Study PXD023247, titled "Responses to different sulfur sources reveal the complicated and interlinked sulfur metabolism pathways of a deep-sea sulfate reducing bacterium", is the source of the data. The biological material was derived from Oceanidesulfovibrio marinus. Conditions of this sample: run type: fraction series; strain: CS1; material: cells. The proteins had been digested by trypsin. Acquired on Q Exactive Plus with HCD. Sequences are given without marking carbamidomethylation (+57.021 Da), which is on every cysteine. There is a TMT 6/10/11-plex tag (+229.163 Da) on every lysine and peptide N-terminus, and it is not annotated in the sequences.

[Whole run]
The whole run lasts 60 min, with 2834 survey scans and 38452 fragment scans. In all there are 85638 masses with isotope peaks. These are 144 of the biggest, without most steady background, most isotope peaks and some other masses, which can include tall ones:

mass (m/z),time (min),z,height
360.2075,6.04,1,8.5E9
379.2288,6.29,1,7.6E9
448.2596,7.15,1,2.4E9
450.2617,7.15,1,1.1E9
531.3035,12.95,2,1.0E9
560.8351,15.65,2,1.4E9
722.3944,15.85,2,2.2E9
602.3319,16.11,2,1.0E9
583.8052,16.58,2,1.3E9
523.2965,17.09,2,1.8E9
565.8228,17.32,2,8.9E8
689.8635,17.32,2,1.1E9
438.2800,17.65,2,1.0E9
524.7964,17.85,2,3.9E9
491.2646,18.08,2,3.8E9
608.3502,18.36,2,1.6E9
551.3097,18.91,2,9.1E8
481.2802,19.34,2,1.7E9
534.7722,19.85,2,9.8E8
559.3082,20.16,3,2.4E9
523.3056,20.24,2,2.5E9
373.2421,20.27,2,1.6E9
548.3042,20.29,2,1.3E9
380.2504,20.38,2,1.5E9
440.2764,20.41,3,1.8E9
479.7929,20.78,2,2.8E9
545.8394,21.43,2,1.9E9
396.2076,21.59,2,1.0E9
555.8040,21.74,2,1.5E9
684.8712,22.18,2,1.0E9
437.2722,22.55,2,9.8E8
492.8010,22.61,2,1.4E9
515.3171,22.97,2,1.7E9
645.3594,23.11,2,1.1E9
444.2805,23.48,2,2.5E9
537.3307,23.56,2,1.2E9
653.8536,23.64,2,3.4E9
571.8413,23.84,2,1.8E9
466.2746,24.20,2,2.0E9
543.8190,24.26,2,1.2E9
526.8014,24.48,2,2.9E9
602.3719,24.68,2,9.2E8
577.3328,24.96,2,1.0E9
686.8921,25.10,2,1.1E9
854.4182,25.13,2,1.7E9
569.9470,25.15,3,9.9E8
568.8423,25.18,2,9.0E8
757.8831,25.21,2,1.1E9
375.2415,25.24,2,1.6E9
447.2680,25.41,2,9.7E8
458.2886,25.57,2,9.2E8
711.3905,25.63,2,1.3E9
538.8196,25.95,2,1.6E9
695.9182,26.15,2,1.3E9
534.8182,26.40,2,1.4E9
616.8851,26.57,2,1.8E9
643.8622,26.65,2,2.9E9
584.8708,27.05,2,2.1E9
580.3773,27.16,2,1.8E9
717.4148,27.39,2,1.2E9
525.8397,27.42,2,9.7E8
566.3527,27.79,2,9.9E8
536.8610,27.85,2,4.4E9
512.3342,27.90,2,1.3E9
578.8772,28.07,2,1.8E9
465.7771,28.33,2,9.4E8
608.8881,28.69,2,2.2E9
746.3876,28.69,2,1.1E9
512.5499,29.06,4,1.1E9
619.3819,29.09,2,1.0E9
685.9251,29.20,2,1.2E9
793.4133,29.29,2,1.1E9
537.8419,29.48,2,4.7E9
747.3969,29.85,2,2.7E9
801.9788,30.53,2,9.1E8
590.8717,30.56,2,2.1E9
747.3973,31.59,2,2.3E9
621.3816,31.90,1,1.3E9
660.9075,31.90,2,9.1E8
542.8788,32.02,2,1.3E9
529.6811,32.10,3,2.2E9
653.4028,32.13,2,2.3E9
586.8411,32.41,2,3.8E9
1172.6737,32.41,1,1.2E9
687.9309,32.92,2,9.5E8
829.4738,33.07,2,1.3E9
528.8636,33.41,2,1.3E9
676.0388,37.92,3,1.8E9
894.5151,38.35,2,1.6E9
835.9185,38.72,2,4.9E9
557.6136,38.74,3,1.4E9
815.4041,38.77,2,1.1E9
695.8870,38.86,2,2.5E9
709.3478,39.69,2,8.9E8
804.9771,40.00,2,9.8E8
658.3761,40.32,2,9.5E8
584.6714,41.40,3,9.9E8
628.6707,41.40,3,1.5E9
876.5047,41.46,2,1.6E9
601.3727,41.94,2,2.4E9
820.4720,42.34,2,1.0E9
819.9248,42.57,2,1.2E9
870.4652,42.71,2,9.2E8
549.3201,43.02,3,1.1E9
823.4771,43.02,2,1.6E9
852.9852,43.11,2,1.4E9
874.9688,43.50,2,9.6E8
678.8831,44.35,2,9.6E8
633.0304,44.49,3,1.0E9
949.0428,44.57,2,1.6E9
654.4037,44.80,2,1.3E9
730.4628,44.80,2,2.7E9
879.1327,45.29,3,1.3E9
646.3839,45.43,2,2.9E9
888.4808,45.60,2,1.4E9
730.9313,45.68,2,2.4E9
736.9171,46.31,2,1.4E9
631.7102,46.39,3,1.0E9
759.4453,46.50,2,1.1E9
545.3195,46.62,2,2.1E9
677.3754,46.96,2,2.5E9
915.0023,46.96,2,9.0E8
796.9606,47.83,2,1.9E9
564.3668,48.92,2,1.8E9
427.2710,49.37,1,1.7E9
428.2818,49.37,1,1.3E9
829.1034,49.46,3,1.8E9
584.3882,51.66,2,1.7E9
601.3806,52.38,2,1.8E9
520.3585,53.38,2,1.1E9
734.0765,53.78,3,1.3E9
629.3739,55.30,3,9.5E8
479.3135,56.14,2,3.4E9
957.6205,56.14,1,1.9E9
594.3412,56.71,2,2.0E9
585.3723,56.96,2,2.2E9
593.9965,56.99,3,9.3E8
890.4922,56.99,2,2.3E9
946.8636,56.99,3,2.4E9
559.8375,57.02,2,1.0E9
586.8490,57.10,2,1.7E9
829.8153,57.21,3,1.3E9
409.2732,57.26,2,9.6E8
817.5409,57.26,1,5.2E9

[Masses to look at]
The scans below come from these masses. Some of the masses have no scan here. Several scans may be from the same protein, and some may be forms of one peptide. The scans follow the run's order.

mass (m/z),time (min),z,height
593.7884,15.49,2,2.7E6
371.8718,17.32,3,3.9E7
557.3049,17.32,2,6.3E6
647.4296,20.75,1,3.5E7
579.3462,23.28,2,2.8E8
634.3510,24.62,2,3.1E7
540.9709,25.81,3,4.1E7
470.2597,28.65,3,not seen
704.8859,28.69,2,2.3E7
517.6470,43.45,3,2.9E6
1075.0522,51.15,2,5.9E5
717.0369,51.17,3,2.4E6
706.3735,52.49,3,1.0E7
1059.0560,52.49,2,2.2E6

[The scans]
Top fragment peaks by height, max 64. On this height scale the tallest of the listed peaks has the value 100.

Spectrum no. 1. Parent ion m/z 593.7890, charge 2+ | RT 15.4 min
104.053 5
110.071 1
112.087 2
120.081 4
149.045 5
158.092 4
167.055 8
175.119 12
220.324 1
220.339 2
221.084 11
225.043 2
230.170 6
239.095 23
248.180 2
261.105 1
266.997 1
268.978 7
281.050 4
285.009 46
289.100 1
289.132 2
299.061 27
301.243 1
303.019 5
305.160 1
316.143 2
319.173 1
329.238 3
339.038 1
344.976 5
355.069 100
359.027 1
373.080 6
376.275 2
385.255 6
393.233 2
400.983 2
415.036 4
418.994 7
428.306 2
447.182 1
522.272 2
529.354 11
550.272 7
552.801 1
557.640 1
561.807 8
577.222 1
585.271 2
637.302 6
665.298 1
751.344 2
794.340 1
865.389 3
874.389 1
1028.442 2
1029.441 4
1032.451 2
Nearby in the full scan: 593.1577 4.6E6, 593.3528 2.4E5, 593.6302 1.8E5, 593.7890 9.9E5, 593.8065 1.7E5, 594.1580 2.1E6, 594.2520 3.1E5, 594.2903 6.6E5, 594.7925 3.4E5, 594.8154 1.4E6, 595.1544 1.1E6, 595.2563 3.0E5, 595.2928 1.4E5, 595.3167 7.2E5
What each peak is: y1 +R at 175.119, y4 +NNF at 550.272, y5 +D at 665.298, y6 +E at 794.340, b1 +Y at 393.233, b2 +E at 522.272, b3 +D at 637.302, b4 +N at 751.344, b5 +N at 865.389, y1-NH3 at 158.092, y2-NH3 at 305.160, parent-NH3²⁺ at 585.271, immonium R-NH3 at 112.087, immonium F at 120.081, whole tag at 230.170
Possible identities:
1. YEDNNFR: 85%

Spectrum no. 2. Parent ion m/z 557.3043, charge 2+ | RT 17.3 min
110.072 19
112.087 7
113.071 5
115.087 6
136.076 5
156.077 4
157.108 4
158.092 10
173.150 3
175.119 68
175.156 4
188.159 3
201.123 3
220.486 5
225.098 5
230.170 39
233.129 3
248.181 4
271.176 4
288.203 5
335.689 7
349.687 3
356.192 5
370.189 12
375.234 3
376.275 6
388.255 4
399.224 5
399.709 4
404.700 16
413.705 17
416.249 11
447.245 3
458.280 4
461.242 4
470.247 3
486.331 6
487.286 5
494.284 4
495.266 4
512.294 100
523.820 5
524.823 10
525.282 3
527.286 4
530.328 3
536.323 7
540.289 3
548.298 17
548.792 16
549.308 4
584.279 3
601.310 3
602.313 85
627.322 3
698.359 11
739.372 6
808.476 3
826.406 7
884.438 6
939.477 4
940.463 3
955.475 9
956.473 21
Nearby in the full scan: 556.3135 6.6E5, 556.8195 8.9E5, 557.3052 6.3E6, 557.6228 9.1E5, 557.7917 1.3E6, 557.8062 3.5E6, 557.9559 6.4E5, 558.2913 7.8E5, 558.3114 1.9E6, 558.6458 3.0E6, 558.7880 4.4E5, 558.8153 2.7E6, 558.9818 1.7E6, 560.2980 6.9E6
What each peak is: y1 +R at 175.119, y2 +L at 288.203, y3 +S at 375.234, y4 +H at 512.294, y5 +D at 627.322, y6 +A at 698.359, b1 +W at 416.249, b2 +A at 487.286, b3 +D at 602.313, b4 +H at 739.372, b4²⁺ at 370.189, b5 +S at 826.406, b5²⁺ at 413.705, b6²⁺ +L at 470.247, y1-H2O at 157.108, y1-NH3 at 158.092, y2-NH3 at 271.176, y4-H2O at 494.284, y4-NH3 at 495.266, b5-H2O²⁺ at 404.700, b6-H2O²⁺ at 461.242, a1 at 388.255, parent-H2O²⁺ at 548.298, parent-NH3²⁺ at 548.792, int(SL) at 201.123, int(HS) at 225.098, immonium H at 110.072, immonium R-NH3 at 112.087, whole tag at 230.170
Possible identities:
1. WADHSLR: 99%

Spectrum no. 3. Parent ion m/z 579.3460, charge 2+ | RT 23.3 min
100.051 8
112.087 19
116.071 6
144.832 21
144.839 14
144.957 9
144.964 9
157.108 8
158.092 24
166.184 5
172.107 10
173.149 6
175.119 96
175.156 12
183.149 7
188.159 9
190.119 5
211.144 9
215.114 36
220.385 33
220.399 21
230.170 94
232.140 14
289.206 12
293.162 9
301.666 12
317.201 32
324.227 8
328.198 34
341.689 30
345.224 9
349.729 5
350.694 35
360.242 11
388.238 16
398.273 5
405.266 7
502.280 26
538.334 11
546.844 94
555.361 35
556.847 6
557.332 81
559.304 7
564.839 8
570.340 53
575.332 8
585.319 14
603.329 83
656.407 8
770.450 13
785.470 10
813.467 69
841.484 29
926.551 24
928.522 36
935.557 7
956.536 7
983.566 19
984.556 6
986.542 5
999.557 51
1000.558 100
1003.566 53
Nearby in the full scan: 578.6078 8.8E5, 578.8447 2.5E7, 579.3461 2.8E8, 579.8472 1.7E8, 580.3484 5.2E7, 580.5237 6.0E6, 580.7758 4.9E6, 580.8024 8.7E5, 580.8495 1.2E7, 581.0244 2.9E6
What each peak is: y1 +R at 175.119, y2 +G at 232.140, y3 +L at 345.224, y5 +PL at 555.361, y6 +T at 656.407, y7 +N at 770.450, y8 +A at 841.484, b1 +S at 317.201, b2 +A at 388.238, b3 +N at 502.280, b4 +T at 603.329, b6 +PL at 813.467, b7 +L at 926.551, b8 +G at 983.566, y1-H2O at 157.108, y1-NH3 at 158.092, y2-NH3 at 215.114, y3-NH3 at 328.198, y5-NH3 at 538.334, b4-H2O at 585.319, a1 at 289.206, a2 at 360.242, a4 at 575.332, a6 at 785.470, parent-H2O²⁺ at 570.340, int(PL-CO) at 183.149, int(PL) at 211.144, int(PLL) at 324.227, immonium R-NH3 at 112.087, whole tag at 230.170
Possible identities:
1. SANTPLLGR: 99%

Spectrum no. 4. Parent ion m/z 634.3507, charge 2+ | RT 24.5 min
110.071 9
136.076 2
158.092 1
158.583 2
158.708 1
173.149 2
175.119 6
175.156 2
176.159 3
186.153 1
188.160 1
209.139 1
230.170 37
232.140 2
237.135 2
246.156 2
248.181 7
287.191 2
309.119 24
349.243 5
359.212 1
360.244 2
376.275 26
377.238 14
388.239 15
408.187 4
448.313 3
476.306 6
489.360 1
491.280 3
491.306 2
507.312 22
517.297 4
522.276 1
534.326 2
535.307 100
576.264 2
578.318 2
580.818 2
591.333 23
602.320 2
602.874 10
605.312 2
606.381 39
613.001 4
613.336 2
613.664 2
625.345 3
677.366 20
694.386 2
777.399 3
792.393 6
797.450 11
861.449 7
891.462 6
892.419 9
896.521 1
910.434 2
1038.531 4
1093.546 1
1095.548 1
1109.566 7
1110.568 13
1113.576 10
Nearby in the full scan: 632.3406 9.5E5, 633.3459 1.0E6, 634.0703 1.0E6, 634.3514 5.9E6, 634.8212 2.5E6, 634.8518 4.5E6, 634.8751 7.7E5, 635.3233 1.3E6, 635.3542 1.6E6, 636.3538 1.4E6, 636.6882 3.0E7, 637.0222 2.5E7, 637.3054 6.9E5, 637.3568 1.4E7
What each peak is: y1 +K at 376.275, y2 +D at 491.306, y4 +GE at 677.366, y5 +D at 792.393, y6 +V at 891.462, b1 +F at 377.238, b2 +V at 476.306, b3 +D at 591.333, b5 +GE at 777.399, b6 +D at 892.419, a1 at 349.243, a2 at 448.313, parent-H2O²⁺ at 625.345, whole tag at 230.170
Possible identities:
1. FVDGEDK: 99%

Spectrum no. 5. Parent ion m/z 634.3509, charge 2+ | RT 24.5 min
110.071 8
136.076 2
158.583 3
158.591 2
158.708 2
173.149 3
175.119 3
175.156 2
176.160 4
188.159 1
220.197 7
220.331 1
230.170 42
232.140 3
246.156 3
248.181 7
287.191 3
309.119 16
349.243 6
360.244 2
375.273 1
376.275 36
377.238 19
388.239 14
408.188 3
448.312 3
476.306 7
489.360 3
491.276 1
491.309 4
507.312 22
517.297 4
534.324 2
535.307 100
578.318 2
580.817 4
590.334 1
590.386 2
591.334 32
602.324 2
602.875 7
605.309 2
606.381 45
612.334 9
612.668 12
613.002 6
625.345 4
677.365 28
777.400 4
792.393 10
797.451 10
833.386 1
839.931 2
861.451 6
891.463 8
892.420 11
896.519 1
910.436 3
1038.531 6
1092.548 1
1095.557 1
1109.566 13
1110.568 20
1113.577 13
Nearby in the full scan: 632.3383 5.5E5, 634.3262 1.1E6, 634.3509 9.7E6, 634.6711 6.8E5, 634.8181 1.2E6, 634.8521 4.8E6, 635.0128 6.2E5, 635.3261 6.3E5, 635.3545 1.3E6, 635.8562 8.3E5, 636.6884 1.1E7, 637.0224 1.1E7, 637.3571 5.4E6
Same precursor as scan 4 and at about the same time. Shared peaks include scan 4's b2, b3, b5, b6, y1, y4, y5 and y6.
What each peak is: y1 +K at 376.275, y4 +GED at 677.365, y5 +D at 792.393, y6 +V at 891.463, b1 +F at 377.238, b2 +V at 476.306, b3 +D at 591.334, b5 +GE at 777.400, b6 +D at 892.420, a1 at 349.243, a2 at 448.312, parent-H2O²⁺ at 625.345, whole tag at 230.170
Possible identities:
1. FVDGEDK: 99%

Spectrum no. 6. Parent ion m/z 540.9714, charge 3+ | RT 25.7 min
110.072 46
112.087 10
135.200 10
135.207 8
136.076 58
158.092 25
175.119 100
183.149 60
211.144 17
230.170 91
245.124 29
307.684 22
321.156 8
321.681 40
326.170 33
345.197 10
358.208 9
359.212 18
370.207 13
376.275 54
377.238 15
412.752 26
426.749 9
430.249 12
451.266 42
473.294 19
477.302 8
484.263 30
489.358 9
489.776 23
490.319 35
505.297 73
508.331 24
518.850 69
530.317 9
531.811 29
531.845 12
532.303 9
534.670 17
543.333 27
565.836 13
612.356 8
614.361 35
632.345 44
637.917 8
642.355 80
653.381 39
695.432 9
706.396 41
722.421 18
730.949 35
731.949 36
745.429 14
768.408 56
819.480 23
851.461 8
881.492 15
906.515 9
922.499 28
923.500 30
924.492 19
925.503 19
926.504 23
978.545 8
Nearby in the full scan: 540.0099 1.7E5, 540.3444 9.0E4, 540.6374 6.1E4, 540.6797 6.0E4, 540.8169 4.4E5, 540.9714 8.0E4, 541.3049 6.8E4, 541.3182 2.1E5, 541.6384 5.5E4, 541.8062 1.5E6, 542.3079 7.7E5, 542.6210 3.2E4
What each peak is: y1 +K at 376.275, y2 +N at 490.319, y3 +Y at 653.381, y4 +D at 768.408, y5 +L at 881.492, y6 +P at 978.545, y6²⁺ at 489.776, b1 +F at 377.238, b2 +Q at 505.297, b3 +H at 642.355, b3²⁺ at 321.681, b4²⁺ +P at 370.207, b5²⁺ +L at 426.749, b6²⁺ +D at 484.263, y2-NH3 at 473.294, a2 at 477.302, a3 at 614.361, int(PLD) at 326.170, immonium H at 110.072, immonium Y at 136.076, whole tag at 230.170
Possible identities:
1. FQHPLDYNK picked at isotope +1: 99%

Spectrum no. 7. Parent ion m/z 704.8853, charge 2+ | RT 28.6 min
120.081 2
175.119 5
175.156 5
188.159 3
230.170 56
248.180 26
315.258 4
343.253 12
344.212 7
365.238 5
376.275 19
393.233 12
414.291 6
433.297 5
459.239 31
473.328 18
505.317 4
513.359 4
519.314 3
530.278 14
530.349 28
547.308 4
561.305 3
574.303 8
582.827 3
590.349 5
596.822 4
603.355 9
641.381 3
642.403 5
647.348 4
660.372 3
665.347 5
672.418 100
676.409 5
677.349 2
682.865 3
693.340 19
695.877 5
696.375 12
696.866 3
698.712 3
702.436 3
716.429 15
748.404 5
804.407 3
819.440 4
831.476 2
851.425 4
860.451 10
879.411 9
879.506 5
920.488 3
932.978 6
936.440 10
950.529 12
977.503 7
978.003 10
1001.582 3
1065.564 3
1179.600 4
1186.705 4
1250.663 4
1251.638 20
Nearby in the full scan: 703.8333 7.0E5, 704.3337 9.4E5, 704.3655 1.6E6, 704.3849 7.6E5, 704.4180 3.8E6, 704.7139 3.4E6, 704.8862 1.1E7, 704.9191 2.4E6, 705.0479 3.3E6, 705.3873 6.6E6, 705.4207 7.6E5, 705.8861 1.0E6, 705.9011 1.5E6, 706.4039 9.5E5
What each peak is: y1 +K at 376.275, y2 +P at 473.328, y3 +G at 530.349, y4 +W at 716.429, y6 +AY at 950.529, y7 +D at 1065.564, b1 +N at 344.212, b2 +D at 459.239, b3 +A at 530.278, b4 +Y at 693.340, b5 +W at 879.411, b6 +G at 936.440, a4 at 665.347, a5 at 851.425, parent-H2O²⁺ at 695.877, parent-NH3²⁺ at 696.375, whole tag at 230.170
Possible identities:
1. NDAYWGPK: 99%

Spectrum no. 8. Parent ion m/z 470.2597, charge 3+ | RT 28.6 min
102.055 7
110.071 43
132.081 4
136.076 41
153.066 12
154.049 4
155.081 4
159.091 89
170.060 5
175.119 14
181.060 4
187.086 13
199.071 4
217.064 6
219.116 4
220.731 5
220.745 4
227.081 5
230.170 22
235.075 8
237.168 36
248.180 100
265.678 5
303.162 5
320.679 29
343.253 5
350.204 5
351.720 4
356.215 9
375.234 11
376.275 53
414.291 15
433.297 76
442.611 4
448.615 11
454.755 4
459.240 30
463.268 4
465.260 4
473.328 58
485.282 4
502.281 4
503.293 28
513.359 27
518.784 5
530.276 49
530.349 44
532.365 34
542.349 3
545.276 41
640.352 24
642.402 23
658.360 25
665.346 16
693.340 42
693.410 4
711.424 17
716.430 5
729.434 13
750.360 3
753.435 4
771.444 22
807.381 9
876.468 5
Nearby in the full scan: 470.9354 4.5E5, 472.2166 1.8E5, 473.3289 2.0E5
Same neutral mass as scan 7, in a different charge state and at about the same time. The peaks in common include scan 7's b2, b3, b4, y1, y2, y3 and y4.
What each peak is: y1 +K at 376.275, y2 +P at 473.328, y2²⁺ at 237.168, y3 +G at 530.349, y3²⁺ at 265.678, y4 +W at 716.430, b2 +ND at 459.240, b3 +A at 530.276, b4 +Y at 693.340, y4-NH3²⁺ at 350.204, a3 at 502.281, a4 at 665.346, immonium Y at 136.076, immonium W at 159.091, whole tag at 230.170
Possible identities:
1. NDAYWGPK: 99%
Likely interfering peptide: AEDILHQVTR (3+, m/z 470.94): y1 at 175.119, y3 at 375.234, y4 at 503.293, b3 at 545.276, y5 at 640.352, b4 at 658.360, y6 at 753.435, b5 at 771.444

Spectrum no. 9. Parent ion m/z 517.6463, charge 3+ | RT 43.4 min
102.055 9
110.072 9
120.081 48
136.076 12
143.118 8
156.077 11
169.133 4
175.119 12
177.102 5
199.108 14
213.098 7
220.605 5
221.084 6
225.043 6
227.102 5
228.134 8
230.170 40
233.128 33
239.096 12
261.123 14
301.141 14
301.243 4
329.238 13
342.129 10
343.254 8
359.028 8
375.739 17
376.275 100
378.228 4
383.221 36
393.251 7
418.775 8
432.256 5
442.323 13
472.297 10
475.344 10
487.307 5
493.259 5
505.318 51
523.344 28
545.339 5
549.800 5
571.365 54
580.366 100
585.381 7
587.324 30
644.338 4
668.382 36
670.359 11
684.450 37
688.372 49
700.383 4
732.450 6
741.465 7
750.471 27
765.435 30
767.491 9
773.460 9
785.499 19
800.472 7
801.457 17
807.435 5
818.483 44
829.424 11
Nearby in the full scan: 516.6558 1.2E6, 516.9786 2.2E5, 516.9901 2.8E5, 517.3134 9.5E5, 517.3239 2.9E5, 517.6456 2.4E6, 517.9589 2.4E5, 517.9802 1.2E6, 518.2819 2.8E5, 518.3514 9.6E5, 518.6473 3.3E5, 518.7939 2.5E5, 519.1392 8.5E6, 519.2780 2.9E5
What each peak is: y1 +K at 376.275, y2 +E at 505.318, y3 +Y at 668.382, y4 +P at 765.435, y4²⁺ at 383.221, b1 +V at 329.238, b2 +L at 442.323, b3 +E at 571.365, b4 +L at 684.450, b5 +T at 785.499, y2-H2O at 487.307, b5-H2O at 767.491, a1 at 301.243, immonium E at 102.055, immonium Y at 136.076, whole tag at 230.170
Possible identities:
1. VLELTPYEK picked at isotope +1: 99%

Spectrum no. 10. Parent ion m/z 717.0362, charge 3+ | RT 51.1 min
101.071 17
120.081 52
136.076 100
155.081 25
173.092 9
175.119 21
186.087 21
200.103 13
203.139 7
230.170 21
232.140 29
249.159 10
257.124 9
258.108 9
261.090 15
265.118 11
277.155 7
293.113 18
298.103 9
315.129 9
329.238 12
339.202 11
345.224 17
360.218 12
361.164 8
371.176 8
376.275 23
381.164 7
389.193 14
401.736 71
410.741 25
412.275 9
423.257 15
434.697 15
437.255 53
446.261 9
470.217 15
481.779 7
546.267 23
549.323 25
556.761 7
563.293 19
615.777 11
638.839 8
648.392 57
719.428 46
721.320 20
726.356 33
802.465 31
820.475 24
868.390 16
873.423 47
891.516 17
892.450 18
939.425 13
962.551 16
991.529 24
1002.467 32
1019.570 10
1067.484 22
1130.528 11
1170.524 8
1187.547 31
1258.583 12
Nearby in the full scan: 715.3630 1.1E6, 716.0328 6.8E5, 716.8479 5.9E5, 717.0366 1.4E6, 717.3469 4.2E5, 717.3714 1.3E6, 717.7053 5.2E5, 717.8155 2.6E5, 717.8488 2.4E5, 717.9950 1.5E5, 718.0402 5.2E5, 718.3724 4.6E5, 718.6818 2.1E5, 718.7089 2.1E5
What each peak is: y1 +R at 175.119, y2 +G at 232.140, y3 +L at 345.224, y4 +W(+31.99) at 563.293, y5 +Y at 726.356, y6 +F at 873.423, y7 +E at 1002.467, y8 +Q at 1130.528, y9 +G at 1187.547, y10 +A at 1258.583, b1 +V at 329.238, b3 +YG at 549.323, b4 +V at 648.392, b5 +A at 719.428, b6 +T at 820.475, b7 +A at 891.516, b8 +A at 962.551, b9 +G at 1019.570, y4-NH3 at 546.267, y8-H2O²⁺ at 556.761, y9-NH3 at 1170.524, b6-H2O at 802.465, int(AT-H2O) at 155.081, int(AT) at 173.092, int(GQ) at 186.087, int(AAG) at 200.103, int(AGQ) at 257.124, int(QE) at 258.108, int(GQE) at 315.129, immonium Q at 101.071, immonium F at 120.081, immonium Y at 136.076, whole tag at 230.170
Possible identities:
1. VYGVATAAGQEFYW(+31.99)LGR: 90%

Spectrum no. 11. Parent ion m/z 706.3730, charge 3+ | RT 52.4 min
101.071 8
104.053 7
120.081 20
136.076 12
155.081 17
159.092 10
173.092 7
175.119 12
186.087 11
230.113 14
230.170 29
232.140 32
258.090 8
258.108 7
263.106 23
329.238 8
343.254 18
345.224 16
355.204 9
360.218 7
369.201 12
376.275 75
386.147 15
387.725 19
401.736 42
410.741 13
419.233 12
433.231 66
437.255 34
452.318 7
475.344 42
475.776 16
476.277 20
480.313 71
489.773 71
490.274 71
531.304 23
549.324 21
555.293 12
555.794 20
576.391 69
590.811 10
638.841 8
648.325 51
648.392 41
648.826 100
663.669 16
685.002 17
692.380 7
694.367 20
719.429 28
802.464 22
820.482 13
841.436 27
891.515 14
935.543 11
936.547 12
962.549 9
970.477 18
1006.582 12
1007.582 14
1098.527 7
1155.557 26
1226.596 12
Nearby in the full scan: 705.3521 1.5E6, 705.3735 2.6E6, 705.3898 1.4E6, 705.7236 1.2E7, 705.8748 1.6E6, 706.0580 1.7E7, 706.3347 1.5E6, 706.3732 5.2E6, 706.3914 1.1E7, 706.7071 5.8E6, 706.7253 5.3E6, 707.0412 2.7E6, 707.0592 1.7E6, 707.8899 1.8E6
Against scan 10, this peptide measures about 31.99 Da lighter. The peaks in common include that scan's b4, b5, b6, b7, b8, y1, y2 and y3. Shifted by that mass: scan 10's y4 to 531.304, y5 to 694.367, y6 to 841.436, y7 to 970.477, y8 to 1098.527.
What each peak is: y1 +R at 175.119, y2 +G at 232.140, y3 +L at 345.224, y4 +W at 531.304, y5 +Y at 694.367, y6 +F at 841.436, y7 +E at 970.477, y8 +Q at 1098.527, y9 +G at 1155.557, y10 +A at 1226.596, b1 +V at 329.238, b3 +YG at 549.324, b4 +V at 648.392, b5 +A at 719.429, b6 +T at 820.482, b7 +A at 891.515, b8 +A at 962.549, b6-H2O at 802.464, immonium Q at 101.071, immonium F at 120.081, immonium Y at 136.076, immonium W at 159.092, whole tag at 230.170
Possible identities:
1. VYGVATAAGQEFYWLGR: 99%

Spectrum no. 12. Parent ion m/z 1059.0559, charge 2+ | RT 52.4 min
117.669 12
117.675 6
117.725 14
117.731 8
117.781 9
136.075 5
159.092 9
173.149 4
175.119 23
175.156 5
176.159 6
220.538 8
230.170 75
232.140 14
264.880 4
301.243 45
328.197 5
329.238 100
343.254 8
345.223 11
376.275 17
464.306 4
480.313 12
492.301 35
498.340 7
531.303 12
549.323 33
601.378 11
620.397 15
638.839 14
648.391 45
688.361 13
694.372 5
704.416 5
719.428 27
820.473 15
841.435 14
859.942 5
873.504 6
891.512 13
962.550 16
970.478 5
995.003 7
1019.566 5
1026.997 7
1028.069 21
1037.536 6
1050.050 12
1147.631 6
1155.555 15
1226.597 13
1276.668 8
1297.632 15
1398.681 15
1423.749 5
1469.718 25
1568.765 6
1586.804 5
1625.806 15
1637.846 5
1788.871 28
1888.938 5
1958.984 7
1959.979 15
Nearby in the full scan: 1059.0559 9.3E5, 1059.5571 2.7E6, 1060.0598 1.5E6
The same neutral mass as scan 11, at another charge and at about the same time. The peaks in common include that scan's y2, y3, y4, y5, y6, y7, y9 and y10.
What each peak is: y1 +R at 175.119, y2 +G at 232.140, y3 +L at 345.223, y4 +W at 531.303, y5 +Y at 694.372, y6 +F at 841.435, y7 +E at 970.478, y9 +GQ at 1155.555, y10 +A at 1226.597, y11 +A at 1297.632, y12 +T at 1398.681, y13 +A at 1469.718, y15 +GV at 1625.806, y16 +Y at 1788.871, b1 +V at 329.238, b2 +Y at 492.301, b3 +G at 549.323, b4 +V at 648.391, b5 +A at 719.428, b6 +T at 820.473, b7 +A at 891.512, b8 +A at 962.550, b9 +G at 1019.566, b10 +Q at 1147.631, b11 +E at 1276.668, b12 +F at 1423.749, b13 +Y at 1586.804, y3-NH3 at 328.197, b7-H2O at 873.504, a1 at 301.243, a2 at 464.306, a4 at 620.397, parent-H2O²⁺ at 1050.050, immonium Y at 136.075, immonium W at 159.092, whole tag at 230.170
Possible identities:
1. VYGVATAAGQEFYWLGR: 99%

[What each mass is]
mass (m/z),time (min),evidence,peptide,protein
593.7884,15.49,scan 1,YEDNNFR,Uncharacterized protein (A0A6P1ZLS8)
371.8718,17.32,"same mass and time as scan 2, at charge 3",WADHSLR,Uncharacterized protein (A0A6P1ZLS8)
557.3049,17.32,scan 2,WADHSLR,Uncharacterized protein (A0A6P1ZLS8)
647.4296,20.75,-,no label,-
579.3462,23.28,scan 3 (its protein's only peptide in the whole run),SANTPLLGR,pyrC (rests on one peptide)
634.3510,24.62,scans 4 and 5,FVDGEDK,Uncharacterized protein (A0A6P1ZLS8)
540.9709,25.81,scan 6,FQHPLDYNK picked at isotope +1,Uncharacterized protein (A0A6P1ZLS8)
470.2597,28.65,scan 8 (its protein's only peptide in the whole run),NDAYWGPK,ABC transporter substrate-binding protein (A0ABX6NJW6) (rests on one peptide)
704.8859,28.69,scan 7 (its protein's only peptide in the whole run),NDAYWGPK,ABC transporter substrate-binding protein (A0ABX6NJW6) (rests on one peptide)
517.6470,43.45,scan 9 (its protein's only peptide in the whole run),VLELTPYEK picked at isotope +1,pyrC (rests on one peptide)
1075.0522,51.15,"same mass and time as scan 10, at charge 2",VYGVATAAGQEFYW(+31.99)LGR,Uncharacterized protein (A0A6P1ZLS8)
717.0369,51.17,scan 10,VYGVATAAGQEFYW(+31.99)LGR,Uncharacterized protein (A0A6P1ZLS8)
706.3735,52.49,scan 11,VYGVATAAGQEFYWLGR,Uncharacterized protein (A0A6P1ZLS8)
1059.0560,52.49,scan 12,VYGVATAAGQEFYWLGR,Uncharacterized protein (A0A6P1ZLS8)

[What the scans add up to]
- Scans 1, 2, 4, 5, 6, 10, 11 and 12: 5 peptides of Uncharacterized protein (DQK91_06875, A0A6P1ZLS8). These scans cover residues 89-95, 126-134, 195-201, 220-226 and 282-298 of its 340 residues.
- Scans 3 and 9: 2 peptides of Dihydroorotase (pyrC, A0ABX6NHQ6). These scans cover residues 25-33 and 397-405 of its 422 residues.